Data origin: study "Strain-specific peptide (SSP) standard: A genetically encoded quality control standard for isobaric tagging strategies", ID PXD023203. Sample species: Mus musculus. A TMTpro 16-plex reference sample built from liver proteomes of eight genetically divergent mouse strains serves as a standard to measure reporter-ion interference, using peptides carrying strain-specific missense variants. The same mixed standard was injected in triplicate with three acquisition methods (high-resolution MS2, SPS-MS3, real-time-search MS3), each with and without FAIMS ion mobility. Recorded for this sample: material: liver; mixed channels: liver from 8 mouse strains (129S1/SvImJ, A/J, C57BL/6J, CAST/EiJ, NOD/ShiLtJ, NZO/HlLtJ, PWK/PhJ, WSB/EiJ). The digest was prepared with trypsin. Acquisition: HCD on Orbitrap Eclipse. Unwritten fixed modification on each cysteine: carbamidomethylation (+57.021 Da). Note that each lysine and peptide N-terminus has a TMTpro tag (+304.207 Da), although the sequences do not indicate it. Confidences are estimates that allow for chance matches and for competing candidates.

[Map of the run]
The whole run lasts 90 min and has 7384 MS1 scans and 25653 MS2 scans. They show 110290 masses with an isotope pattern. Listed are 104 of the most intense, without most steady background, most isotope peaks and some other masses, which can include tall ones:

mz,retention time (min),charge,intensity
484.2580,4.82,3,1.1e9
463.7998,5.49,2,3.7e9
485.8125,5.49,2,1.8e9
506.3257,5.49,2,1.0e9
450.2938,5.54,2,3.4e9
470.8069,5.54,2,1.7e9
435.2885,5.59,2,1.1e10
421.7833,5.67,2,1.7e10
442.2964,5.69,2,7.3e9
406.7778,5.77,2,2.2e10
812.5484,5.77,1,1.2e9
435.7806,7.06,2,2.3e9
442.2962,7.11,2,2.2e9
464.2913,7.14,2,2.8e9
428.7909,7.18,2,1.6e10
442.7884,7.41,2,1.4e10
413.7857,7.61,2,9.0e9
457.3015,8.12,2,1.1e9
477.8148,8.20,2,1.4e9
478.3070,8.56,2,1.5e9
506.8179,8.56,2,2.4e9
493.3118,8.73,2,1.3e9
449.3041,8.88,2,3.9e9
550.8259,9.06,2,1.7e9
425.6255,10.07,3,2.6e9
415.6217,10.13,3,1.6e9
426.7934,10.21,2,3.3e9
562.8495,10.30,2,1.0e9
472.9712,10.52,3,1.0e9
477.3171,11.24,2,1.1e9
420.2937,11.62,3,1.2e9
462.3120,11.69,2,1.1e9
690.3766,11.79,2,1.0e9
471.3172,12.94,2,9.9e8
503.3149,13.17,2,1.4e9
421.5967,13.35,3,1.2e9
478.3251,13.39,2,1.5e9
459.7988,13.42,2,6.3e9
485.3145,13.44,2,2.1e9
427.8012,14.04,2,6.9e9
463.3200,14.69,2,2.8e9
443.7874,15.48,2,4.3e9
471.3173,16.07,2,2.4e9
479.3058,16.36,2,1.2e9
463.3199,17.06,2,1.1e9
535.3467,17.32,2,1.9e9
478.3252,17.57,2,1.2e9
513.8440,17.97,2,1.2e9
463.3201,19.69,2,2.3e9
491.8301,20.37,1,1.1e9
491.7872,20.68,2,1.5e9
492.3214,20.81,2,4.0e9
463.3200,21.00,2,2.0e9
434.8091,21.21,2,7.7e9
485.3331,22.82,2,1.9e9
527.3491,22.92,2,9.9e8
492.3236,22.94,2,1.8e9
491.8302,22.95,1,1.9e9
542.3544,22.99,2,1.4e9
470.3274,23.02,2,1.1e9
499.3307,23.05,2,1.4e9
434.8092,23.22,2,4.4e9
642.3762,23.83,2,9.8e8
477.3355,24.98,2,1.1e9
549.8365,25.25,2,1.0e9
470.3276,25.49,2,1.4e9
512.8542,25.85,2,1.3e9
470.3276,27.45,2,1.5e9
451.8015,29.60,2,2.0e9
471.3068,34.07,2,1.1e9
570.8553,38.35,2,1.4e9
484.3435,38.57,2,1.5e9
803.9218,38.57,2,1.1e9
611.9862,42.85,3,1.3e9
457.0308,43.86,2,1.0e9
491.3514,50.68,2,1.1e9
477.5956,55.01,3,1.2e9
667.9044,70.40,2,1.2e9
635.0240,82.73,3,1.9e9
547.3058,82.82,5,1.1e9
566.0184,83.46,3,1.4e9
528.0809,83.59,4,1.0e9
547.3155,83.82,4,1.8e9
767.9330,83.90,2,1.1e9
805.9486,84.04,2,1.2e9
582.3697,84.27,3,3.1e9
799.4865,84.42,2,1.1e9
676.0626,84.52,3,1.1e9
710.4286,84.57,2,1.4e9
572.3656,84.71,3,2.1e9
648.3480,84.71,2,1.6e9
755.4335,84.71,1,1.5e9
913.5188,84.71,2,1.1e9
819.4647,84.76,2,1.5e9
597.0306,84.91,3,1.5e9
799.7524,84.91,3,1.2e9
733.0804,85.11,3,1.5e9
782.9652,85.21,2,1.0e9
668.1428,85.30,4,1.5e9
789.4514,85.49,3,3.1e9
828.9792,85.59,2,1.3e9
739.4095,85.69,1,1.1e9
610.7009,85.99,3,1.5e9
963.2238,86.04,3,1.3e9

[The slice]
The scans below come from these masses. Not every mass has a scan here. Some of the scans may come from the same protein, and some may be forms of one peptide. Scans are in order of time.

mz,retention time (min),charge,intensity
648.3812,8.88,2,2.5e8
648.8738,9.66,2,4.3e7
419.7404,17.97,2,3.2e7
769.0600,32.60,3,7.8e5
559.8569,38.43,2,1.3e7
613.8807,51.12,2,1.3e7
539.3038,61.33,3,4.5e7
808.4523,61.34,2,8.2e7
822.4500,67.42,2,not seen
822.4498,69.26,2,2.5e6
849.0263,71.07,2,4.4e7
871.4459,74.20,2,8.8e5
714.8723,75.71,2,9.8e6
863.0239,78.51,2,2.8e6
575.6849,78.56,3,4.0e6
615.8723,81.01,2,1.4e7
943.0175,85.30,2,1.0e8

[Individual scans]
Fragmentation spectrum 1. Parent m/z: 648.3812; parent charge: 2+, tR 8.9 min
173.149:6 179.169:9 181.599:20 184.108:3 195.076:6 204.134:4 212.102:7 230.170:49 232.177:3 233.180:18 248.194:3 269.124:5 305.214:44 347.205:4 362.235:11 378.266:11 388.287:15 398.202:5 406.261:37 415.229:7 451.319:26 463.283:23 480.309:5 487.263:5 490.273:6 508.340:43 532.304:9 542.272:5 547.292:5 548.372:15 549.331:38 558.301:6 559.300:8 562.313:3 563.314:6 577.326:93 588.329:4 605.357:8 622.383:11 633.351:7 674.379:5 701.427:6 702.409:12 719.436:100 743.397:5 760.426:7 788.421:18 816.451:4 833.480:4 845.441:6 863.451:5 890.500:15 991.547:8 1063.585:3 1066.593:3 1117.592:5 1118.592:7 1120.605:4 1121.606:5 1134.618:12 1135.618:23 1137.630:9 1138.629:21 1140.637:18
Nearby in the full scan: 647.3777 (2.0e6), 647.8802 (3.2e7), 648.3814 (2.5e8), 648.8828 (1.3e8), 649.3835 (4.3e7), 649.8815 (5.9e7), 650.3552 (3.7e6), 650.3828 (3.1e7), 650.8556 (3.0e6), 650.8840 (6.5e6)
Identified fragments: NP-28 internal = 184.108; NP internal = 212.102; GNP internal = 269.124; intact tag = 305.214; a(1) = 378.266; b(1) = 406.261; y(1) = 451.319; b(2) = 463.283; y(2) = 508.340; a(3) = 549.331; b(3) = 577.326; y(3)-17 = 605.357; y(3) = 622.383; b(4) = 674.379; y(4)-18 = 701.427; y(4)-17 = 702.409; y(4) = 719.436; a(5) = 760.426; b(5) = 788.421; y(5)-17 = 816.451; y(5) = 833.480; b(6) = 845.441; y(6) = 890.500
Candidates:
1) TGNPNGK - high, 99%
Source protein: Carboxylesterase 3A (Ces3a, Q63880) (or a close relative)

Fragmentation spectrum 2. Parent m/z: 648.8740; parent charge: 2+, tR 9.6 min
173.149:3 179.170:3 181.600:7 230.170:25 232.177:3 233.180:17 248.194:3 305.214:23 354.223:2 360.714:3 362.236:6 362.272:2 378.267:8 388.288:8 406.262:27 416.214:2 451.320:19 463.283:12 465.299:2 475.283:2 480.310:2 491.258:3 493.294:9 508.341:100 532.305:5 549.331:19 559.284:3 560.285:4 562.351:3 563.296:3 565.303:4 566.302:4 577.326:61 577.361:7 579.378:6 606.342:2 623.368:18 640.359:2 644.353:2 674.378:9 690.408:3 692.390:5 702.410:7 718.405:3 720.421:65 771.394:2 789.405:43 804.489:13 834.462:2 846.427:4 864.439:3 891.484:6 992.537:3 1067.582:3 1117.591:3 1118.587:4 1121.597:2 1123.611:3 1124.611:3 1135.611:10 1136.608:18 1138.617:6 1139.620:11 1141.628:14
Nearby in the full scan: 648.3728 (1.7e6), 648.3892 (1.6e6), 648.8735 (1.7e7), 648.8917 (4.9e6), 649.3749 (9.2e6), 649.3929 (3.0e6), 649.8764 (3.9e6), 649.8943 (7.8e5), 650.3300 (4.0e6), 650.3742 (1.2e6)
Compared with scan 1, the neutral mass is about 0.99 Da heavier. Shared peaks include that scan's b(1), b(2), b(3), b(4), y(1) and y(2). Shifted by that mass: scan 1's b(5) to 789.405, b(6) to 846.427, y(3) to 623.368, y(4) to 720.421, y(5) to 834.462.
Identified fragments: intact tag = 305.214; y(4)^2+ = 360.714; a(1) = 378.267; b(1) = 406.262; y(1) = 451.320; b(2) = 463.283; y(2) = 508.341; a(3) = 549.331; b(3) = 577.326; y(3)-17 = 606.342; y(3) = 623.368; p-17^2+ = 640.359; b(4) = 674.378; y(4)-18 = 702.410; y(4) = 720.421; b(5)-18 = 771.394; b(5) = 789.405; y(5) = 834.462; b(6) = 846.427; y(6) = 891.484
Candidates:
1) TGNPN(deam)GK - high, 99%
Source protein: Carboxylesterase 3A (Ces3a, Q63880) (or a close relative)

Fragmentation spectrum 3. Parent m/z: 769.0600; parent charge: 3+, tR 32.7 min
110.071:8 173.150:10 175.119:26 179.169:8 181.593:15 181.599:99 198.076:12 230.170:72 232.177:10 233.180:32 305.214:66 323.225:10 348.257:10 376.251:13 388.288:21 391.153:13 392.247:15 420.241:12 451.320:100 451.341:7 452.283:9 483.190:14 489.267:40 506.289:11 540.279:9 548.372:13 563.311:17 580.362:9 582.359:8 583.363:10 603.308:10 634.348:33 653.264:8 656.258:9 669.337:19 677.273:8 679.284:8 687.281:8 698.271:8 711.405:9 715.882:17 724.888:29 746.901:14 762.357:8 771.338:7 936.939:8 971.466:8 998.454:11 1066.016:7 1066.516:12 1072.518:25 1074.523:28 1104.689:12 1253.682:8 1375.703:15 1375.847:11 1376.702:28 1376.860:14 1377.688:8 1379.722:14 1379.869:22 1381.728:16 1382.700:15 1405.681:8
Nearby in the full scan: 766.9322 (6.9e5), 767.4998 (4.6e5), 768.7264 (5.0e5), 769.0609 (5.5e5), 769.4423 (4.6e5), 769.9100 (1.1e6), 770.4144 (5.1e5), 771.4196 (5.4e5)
Identified fragments: intact tag = 305.214; b(1) = 392.247; y(1) = 451.320; b(2)-17 = 489.267; b(2) = 506.289; b(3) = 563.311; y(2) = 582.359; y(2) isotope = 583.363; b(4) = 634.348; y(3) = 711.405
Candidates:
1) SNGALSSEEREEEMK with an M+1 precursor - high, 99%
Source protein: ELKS/Rab6-interacting/CAST family member 1 (Erc1, Q99MI1)

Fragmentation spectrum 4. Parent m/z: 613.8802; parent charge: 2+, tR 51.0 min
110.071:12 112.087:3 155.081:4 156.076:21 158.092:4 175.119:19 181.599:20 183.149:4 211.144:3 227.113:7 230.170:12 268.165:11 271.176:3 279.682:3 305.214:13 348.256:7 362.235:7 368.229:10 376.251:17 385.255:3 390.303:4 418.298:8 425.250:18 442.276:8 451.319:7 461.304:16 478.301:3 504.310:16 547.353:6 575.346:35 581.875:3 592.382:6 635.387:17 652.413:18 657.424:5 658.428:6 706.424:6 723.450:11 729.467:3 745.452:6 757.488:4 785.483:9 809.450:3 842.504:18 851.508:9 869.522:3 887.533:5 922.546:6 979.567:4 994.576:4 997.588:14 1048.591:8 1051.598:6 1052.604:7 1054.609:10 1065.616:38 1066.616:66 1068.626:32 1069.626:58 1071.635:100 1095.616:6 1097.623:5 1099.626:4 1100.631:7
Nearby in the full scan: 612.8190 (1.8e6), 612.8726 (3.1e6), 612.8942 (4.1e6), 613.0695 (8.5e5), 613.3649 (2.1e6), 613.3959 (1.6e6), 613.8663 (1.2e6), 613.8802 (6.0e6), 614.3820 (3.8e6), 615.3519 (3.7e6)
Identified fragments: immonium R-17 = 112.087; y(1)-17 = 158.092; y(1) = 175.119; PLG internal = 268.165; y(2)-17 = 271.176; intact tag = 305.214; a(1) = 348.256; y(3)-17 = 368.229; b(1) = 376.251; y(3) = 385.255; y(4)-17 = 425.250; y(4) = 442.276; PLGPL internal = 478.301; b(2) = 504.310; a(3) = 547.353; b(3) = 575.346; y(6)-17 = 635.387; y(6) = 652.413; y(7)-17 = 706.424; y(7) = 723.450; a(5) = 757.488; b(5) = 785.483; b(6) = 842.504; y(8) = 851.508
Candidates:
1) AQAPLGPLR - high, 99%
Source protein: Carboxylesterase 3A (Ces3a, Q63880)

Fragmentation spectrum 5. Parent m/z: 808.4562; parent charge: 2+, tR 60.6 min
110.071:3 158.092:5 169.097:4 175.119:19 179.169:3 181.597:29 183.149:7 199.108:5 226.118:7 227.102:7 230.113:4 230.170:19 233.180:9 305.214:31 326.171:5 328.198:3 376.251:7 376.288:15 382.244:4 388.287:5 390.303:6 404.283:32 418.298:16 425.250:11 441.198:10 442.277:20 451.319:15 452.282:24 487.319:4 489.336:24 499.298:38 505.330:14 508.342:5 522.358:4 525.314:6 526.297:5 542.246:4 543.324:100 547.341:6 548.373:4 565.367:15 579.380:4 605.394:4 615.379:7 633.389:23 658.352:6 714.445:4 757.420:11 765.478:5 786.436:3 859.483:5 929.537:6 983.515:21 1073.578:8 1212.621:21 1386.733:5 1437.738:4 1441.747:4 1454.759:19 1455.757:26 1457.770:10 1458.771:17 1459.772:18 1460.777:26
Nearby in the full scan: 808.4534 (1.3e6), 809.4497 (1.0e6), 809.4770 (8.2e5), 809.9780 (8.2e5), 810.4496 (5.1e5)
Identified fragments: y(1)-17 = 158.092; y(1) = 175.119; TP internal = 199.108; QP internal = 226.118; PE internal = 227.102; TQ internal = 230.113; intact tag = 305.214; PEV internal = 326.171; y(3)-17 = 328.198; a(1) = 376.288; b(1) = 404.283; y(4)-17 = 425.250; PEVD internal = 441.198; y(4) = 442.277; b(2)-18 = 487.319; b(2) = 505.330; y(5)-18 = 525.314; y(5)-17 = 526.297; PEVDT internal = 542.246; y(5) = 543.324; a(3) = 605.394; b(3)-18 = 615.379; b(3) = 633.389; y(6) = 658.352; y(7) = 757.420; b(5) = 859.483; y(9) = 983.515; b(7) = 1073.578; y(11) = 1212.621
Candidates:
1) VTQPEVDTPLGR - high, 99%
Source protein: Carboxylesterase 3A (Ces3a, Q63880)

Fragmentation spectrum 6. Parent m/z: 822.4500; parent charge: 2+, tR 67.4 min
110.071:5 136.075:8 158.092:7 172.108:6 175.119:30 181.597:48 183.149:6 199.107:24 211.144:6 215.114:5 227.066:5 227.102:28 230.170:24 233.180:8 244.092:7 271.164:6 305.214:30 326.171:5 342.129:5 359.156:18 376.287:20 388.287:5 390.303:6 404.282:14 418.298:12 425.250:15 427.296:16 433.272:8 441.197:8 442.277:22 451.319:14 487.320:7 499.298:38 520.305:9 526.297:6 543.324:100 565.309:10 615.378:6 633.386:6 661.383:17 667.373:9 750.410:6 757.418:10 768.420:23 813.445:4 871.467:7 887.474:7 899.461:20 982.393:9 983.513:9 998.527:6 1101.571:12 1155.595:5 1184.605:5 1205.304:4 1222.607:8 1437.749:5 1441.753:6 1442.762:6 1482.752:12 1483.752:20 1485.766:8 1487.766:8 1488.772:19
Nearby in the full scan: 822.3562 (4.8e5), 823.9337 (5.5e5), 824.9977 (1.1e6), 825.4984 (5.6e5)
Relative to scan 5, the neutral mass is about 27.99 Da heavier. Shared peaks include that scan's b(1), y(1), y(4), y(5), y(7) and y(9). Shifted by that mass: scan 5's b(3) to 661.383, b(5) to 887.474, b(7) to 1101.571.
Identified fragments: y(1)-17 = 158.092; y(1) = 175.119; y(2)-17 = 215.114; intact tag = 305.214; PEV internal = 326.171; a(1) = 376.287; b(1) = 404.282; y(4)-17 = 425.250; PEVD internal = 441.197; y(4) = 442.277; y(5)-17 = 526.297; y(5) = 543.324; a(3) = 633.386; b(3) = 661.383; y(7) = 757.418; p-18^2+ = 813.445; b(5) = 887.474; y(9) = 983.513; b(7) = 1101.571; b(8)-18 = 1184.605; y(11)-18 = 1222.607
Candidates:
1) VT(fo)QPEVDTPLGR - medium, 75%
Source protein: Carboxylesterase 3A (Ces3a, Q63880), if the peptide is right

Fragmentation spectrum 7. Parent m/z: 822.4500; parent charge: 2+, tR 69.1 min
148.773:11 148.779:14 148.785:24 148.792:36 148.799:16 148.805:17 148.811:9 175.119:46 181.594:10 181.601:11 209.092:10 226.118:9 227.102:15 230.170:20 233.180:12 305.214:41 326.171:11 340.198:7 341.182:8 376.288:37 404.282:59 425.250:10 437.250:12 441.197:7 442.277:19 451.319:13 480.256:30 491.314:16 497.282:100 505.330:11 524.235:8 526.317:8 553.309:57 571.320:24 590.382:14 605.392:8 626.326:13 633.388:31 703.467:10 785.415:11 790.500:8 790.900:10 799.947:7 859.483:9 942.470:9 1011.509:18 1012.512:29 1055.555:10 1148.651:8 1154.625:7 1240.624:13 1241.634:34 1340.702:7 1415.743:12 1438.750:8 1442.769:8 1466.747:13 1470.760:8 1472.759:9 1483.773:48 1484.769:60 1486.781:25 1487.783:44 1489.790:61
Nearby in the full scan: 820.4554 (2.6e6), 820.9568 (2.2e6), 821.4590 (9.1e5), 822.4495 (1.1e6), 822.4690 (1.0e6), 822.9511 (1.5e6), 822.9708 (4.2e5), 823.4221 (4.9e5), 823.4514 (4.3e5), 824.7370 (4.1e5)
Against scan 5, the neutral mass is about 27.99 Da heavier. The peaks in common include that scan's b(1), b(2), b(3), b(5), y(1) and y(4). Moved by the same mass: scan 5's y(5) to 571.320, y(7) to 785.415, y(9) to 1011.509, y(11) to 1240.624.
Identified fragments: y(1) = 175.119; intact tag = 305.214; PEV internal = 326.171; a(1) = 376.288; b(1) = 404.282; y(4)-17 = 425.250; PEVD internal = 441.197; y(4) = 442.277; b(2) = 505.330; y(5)-18 = 553.309; y(5) = 571.320; a(3) = 605.392; b(3) = 633.388; y(7) = 785.415; b(5) = 859.483; y(9) = 1011.509; y(11) = 1240.624
Candidates:
1) VTQPEVDT(fo)PLGR - fairly high, 90%
Source protein: Carboxylesterase 3A (Ces3a, Q63880)

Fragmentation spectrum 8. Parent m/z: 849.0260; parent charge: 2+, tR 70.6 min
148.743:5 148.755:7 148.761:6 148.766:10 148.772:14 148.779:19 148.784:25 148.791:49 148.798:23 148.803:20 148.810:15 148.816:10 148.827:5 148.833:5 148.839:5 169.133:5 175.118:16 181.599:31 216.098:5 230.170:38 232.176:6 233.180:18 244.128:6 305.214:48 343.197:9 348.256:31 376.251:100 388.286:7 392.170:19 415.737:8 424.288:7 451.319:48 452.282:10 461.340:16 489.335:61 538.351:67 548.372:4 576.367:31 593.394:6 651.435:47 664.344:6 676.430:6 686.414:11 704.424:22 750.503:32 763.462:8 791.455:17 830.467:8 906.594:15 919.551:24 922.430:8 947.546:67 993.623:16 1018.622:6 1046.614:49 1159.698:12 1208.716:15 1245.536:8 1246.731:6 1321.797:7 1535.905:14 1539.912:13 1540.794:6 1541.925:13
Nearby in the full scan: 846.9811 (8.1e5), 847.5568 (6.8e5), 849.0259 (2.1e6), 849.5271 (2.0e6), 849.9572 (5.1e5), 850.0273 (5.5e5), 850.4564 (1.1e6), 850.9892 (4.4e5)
Identified fragments: SQ internal = 216.098; SGV internal = 244.128; intact tag = 305.214; SGVV internal = 343.197; a(1) = 348.256; b(1) = 376.251; y(1) = 451.319; a(2) = 461.340; b(2) = 489.335; y(2) = 538.351; a(3) = 548.372; b(3) = 576.367; y(3) = 651.435; a(4) = 676.430; b(4)-18 = 686.414; b(4) = 704.424; y(4) = 750.503; a(5) = 763.462; b(5) = 791.455; b(6)-18 = 830.467; y(6) = 906.594; a(7) = 919.551; b(7) = 947.546; y(7) = 993.623; a(8) = 1018.622; b(8) = 1046.614; b(9) = 1159.698; y(9) = 1208.716; b(10) = 1246.731; y(10) = 1321.797
Candidates:
1) AISQSGVVISK - high, 99%
Source protein: Carboxylesterase 3A (Ces3a, Q63880)

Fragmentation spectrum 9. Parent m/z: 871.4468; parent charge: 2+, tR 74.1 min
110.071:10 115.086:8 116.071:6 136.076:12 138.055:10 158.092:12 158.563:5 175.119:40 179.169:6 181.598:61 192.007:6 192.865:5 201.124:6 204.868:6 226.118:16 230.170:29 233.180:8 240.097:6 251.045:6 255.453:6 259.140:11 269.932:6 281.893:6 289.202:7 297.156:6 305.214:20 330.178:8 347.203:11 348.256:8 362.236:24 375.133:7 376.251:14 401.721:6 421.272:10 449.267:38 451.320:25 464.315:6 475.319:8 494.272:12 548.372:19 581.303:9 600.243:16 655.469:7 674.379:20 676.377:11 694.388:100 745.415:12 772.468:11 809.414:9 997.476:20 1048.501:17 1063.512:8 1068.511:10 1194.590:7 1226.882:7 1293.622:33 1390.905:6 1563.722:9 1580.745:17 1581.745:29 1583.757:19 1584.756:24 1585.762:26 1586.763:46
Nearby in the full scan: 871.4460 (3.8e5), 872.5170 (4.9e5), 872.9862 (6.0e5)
Identified fragments: y(1)-17 = 158.092; y(1) = 175.119; LS internal = 201.124; PQ internal = 226.118; y(2)-17 = 259.140; PQA internal = 297.156; intact tag = 305.214; y(3)-17 = 330.178; y(3) = 347.203; b(1) = 362.236; AGMD internal = 375.133; a(2) = 421.272; b(2) = 449.267; y(4) = 494.272; y(5) = 581.303; PQAGMD internal = 600.243; b(4) = 674.379; y(6)-18 = 676.377; y(6) = 694.388; b(5) = 745.415; y(7) = 809.414; y(9) = 997.476; b(8) = 1048.501; y(10) = 1068.511; y(12) = 1293.622
Candidates:
1) GSPQAGMDLSFATR - high, 99%
Source protein: Beta-1-syntrophin (Sntb1, Q99L88)

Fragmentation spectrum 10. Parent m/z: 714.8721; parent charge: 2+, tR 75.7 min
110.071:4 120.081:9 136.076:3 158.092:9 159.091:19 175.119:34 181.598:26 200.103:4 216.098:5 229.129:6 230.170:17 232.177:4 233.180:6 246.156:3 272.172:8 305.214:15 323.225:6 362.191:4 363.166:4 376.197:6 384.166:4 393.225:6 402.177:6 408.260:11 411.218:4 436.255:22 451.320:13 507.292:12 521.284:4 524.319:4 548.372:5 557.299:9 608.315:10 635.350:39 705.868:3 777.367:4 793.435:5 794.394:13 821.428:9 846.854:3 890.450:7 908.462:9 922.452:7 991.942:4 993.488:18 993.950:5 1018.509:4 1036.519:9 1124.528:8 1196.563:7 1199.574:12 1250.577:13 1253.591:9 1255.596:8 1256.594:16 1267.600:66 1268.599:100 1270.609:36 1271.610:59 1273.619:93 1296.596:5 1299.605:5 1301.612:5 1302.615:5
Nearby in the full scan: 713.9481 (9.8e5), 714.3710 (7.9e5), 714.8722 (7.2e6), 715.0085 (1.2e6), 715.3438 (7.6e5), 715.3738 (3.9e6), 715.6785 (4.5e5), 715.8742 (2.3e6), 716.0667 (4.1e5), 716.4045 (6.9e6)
Identified fragments: immonium F = 120.081; y(1)-17 = 158.092; immonium W = 159.091; y(1) = 175.119; y(2)-17 = 229.129; y(2) = 246.156; intact tag = 305.214; SQF internal = 363.166; y(3)-17 = 376.197; QWS-18 internal = 384.166; y(3) = 393.225; QWS internal = 402.177; a(1) = 408.260; b(1) = 436.255; b(2) = 507.292; y(4) = 521.284; y(5) = 608.315; b(3) = 635.350; p-18^2+ = 705.868; y(6)-17 = 777.367; a(4) = 793.435; y(6) = 794.394; b(4) = 821.428; b(5)-18 = 890.450; b(5) = 908.462; y(7) = 922.452; y(8) = 993.488; b(6)-18 = 1018.509; b(6) = 1036.519
Candidates:
1) MAQWSQFAR - high, 99%
Source protein: Carboxylesterase 3A (Ces3a, Q63880) (or a close relative)

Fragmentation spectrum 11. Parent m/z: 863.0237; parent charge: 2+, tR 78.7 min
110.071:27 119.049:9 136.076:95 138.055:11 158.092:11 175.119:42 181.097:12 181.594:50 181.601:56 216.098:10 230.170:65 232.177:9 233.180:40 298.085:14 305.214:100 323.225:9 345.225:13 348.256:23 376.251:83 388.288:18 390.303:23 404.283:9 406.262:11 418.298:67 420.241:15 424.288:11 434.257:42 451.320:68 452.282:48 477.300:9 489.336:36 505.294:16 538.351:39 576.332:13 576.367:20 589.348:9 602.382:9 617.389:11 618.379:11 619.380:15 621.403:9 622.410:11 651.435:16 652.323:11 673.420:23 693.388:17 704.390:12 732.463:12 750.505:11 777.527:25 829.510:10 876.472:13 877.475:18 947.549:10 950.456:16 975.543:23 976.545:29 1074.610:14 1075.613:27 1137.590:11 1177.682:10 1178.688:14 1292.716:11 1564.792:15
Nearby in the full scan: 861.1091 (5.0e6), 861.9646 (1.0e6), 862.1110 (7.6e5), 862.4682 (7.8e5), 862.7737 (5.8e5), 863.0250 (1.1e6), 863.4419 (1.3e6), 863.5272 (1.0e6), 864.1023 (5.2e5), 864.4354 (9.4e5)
Relative to scan 8, the neutral mass is about 28.00 Da heavier. Recurring here: that scan's b(1), b(2), b(3), y(1), y(2), y(3) and y(4). Shifted by that mass: that scan's b(7) to 975.543, b(8) to 1074.610.
Identified fragments: intact tag = 305.214; a(1) = 348.256; b(1) = 376.251; y(1) = 451.320; b(2) = 489.336; y(2) = 538.351; b(3) = 576.367; y(3) = 651.435; y(4) = 750.505; b(6) = 876.472; a(7) = 947.549; b(7) = 975.543; b(8) = 1074.610
Candidates:
1) AISQS(fo)GVVISK - fairly high, 85%
Source protein: Carboxylesterase 3A (Ces3a, Q63880)

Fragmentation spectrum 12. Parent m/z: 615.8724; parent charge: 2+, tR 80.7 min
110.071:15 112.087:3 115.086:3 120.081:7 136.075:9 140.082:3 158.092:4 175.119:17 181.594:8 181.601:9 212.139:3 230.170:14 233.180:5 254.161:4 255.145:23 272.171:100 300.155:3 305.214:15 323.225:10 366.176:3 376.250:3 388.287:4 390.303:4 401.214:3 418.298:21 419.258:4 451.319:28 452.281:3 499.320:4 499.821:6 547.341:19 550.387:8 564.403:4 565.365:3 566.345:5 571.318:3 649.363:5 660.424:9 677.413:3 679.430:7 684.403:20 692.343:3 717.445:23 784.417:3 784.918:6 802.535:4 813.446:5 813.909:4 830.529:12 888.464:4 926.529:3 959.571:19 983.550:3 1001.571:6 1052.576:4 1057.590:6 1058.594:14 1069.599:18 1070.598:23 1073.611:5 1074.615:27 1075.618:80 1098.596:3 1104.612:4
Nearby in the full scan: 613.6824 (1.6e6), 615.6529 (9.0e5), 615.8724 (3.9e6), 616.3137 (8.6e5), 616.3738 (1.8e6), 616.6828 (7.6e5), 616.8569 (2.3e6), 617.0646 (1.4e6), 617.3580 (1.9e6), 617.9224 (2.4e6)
Identified fragments: immonium R-17 = 112.087; y(1)-17 = 158.092; y(1) = 175.119; y(2)-18 = 254.161; y(2)-17 = 255.145; y(2) = 272.171; EIG internal = 300.155; intact tag = 305.214; a(1) = 390.303; y(3) = 401.214; b(1) = 418.298; b(2) = 547.341; y(5) = 571.318; b(3) = 660.424; y(6) = 684.403; b(4) = 717.445; a(5) = 802.535; y(7) = 813.446; b(5) = 830.529; b(6) = 959.571
Candidates:
1) LEIGLEPR - high, 99%
Source protein: Carboxylesterase 3A (Ces3a, Q63880)

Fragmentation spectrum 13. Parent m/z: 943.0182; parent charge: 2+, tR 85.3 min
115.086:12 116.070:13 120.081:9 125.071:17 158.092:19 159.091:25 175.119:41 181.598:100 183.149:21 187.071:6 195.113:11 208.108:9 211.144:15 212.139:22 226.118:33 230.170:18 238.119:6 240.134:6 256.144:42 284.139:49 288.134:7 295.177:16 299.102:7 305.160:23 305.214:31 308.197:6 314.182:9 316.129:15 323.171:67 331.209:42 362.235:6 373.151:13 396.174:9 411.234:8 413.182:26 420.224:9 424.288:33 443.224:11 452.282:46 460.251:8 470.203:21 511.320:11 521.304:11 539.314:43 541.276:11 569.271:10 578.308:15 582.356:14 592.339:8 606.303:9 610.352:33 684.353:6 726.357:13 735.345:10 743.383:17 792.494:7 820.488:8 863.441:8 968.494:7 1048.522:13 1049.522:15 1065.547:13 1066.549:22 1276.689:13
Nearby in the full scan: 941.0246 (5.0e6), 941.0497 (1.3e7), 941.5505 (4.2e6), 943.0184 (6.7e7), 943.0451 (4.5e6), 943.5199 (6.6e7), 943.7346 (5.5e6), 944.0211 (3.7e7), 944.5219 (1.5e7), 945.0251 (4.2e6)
Identified fragments: immonium F = 120.081; y(1)-17 = 158.092; immonium W = 159.091; y(1) = 175.119; intact tag = 305.214; PLP internal = 308.197; y(3)-17 = 314.182; PPQ internal = 323.171; y(3) = 331.209; WEG internal = 373.151; PWE internal = 413.182; PPQP internal = 420.224; a(1) = 424.288; y(4)-17 = 443.224; b(1) = 452.282; y(4) = 460.251; PWEG internal = 470.203; a(2) = 511.320; b(2)-18 = 521.304; b(2) = 539.314; PWEGV internal = 569.271; a(3) = 582.356; b(3)-18 = 592.339; PPQPW internal = 606.303; b(3) = 610.352; y(6)-17 = 726.357; PPQPWE internal = 735.345; y(6) = 743.383; a(5) = 792.494; b(5) = 820.488; y(8) = 968.494; y(9)-17 = 1048.522; y(9)-17 isotope = 1049.522; y(9) = 1065.547
Candidates:
1) FSAPLPPQPWEGVR - high, 99%
Source protein: Carboxylesterase 3A (Ces3a, Q63880) (or a close relative)

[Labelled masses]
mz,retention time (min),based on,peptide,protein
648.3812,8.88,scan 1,TGNPNGK,Ces3a (or a close relative)
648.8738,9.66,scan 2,TGNPN(deam)GK,Ces3a (or a close relative)
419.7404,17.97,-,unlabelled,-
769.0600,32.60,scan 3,SNGALSSEEREEEMK with an M+1 precursor,Erc1
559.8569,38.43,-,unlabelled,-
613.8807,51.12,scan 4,AQAPLGPLR,Ces3a
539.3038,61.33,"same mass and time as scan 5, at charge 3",VTQPEVDTPLGR,Ces3a
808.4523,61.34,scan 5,VTQPEVDTPLGR,Ces3a
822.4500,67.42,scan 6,VT(fo)QPEVDTPLGR (uncertain),"Ces3a, if the peptide is right"
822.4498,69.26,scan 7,VTQPEVDT(fo)PLGR,Ces3a
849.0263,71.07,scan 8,AISQSGVVISK,Ces3a
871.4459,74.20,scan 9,GSPQAGMDLSFATR,Sntb1
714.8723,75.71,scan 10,MAQWSQFAR,Ces3a (or a close relative)
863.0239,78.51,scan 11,AISQS(fo)GVVISK,Ces3a
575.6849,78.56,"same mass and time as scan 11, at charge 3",AISQS(fo)GVVISK,Ces3a
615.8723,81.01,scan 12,LEIGLEPR,Ces3a
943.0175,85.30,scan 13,FSAPLPPQPWEGVR,Ces3a (or a close relative)

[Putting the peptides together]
- Scans 1, 2, 4, 5, 7, 8, 10, 11, 12 and 13: 7 peptides of Carboxylesterase 3A (Ces3a, Q63880). These scans cover residues 34-45, 69-91, 254-264, 497-512 and 527-534 of its 571 residues. 3 of the peptides could also come from a close relative. Scan 6 may belong here too.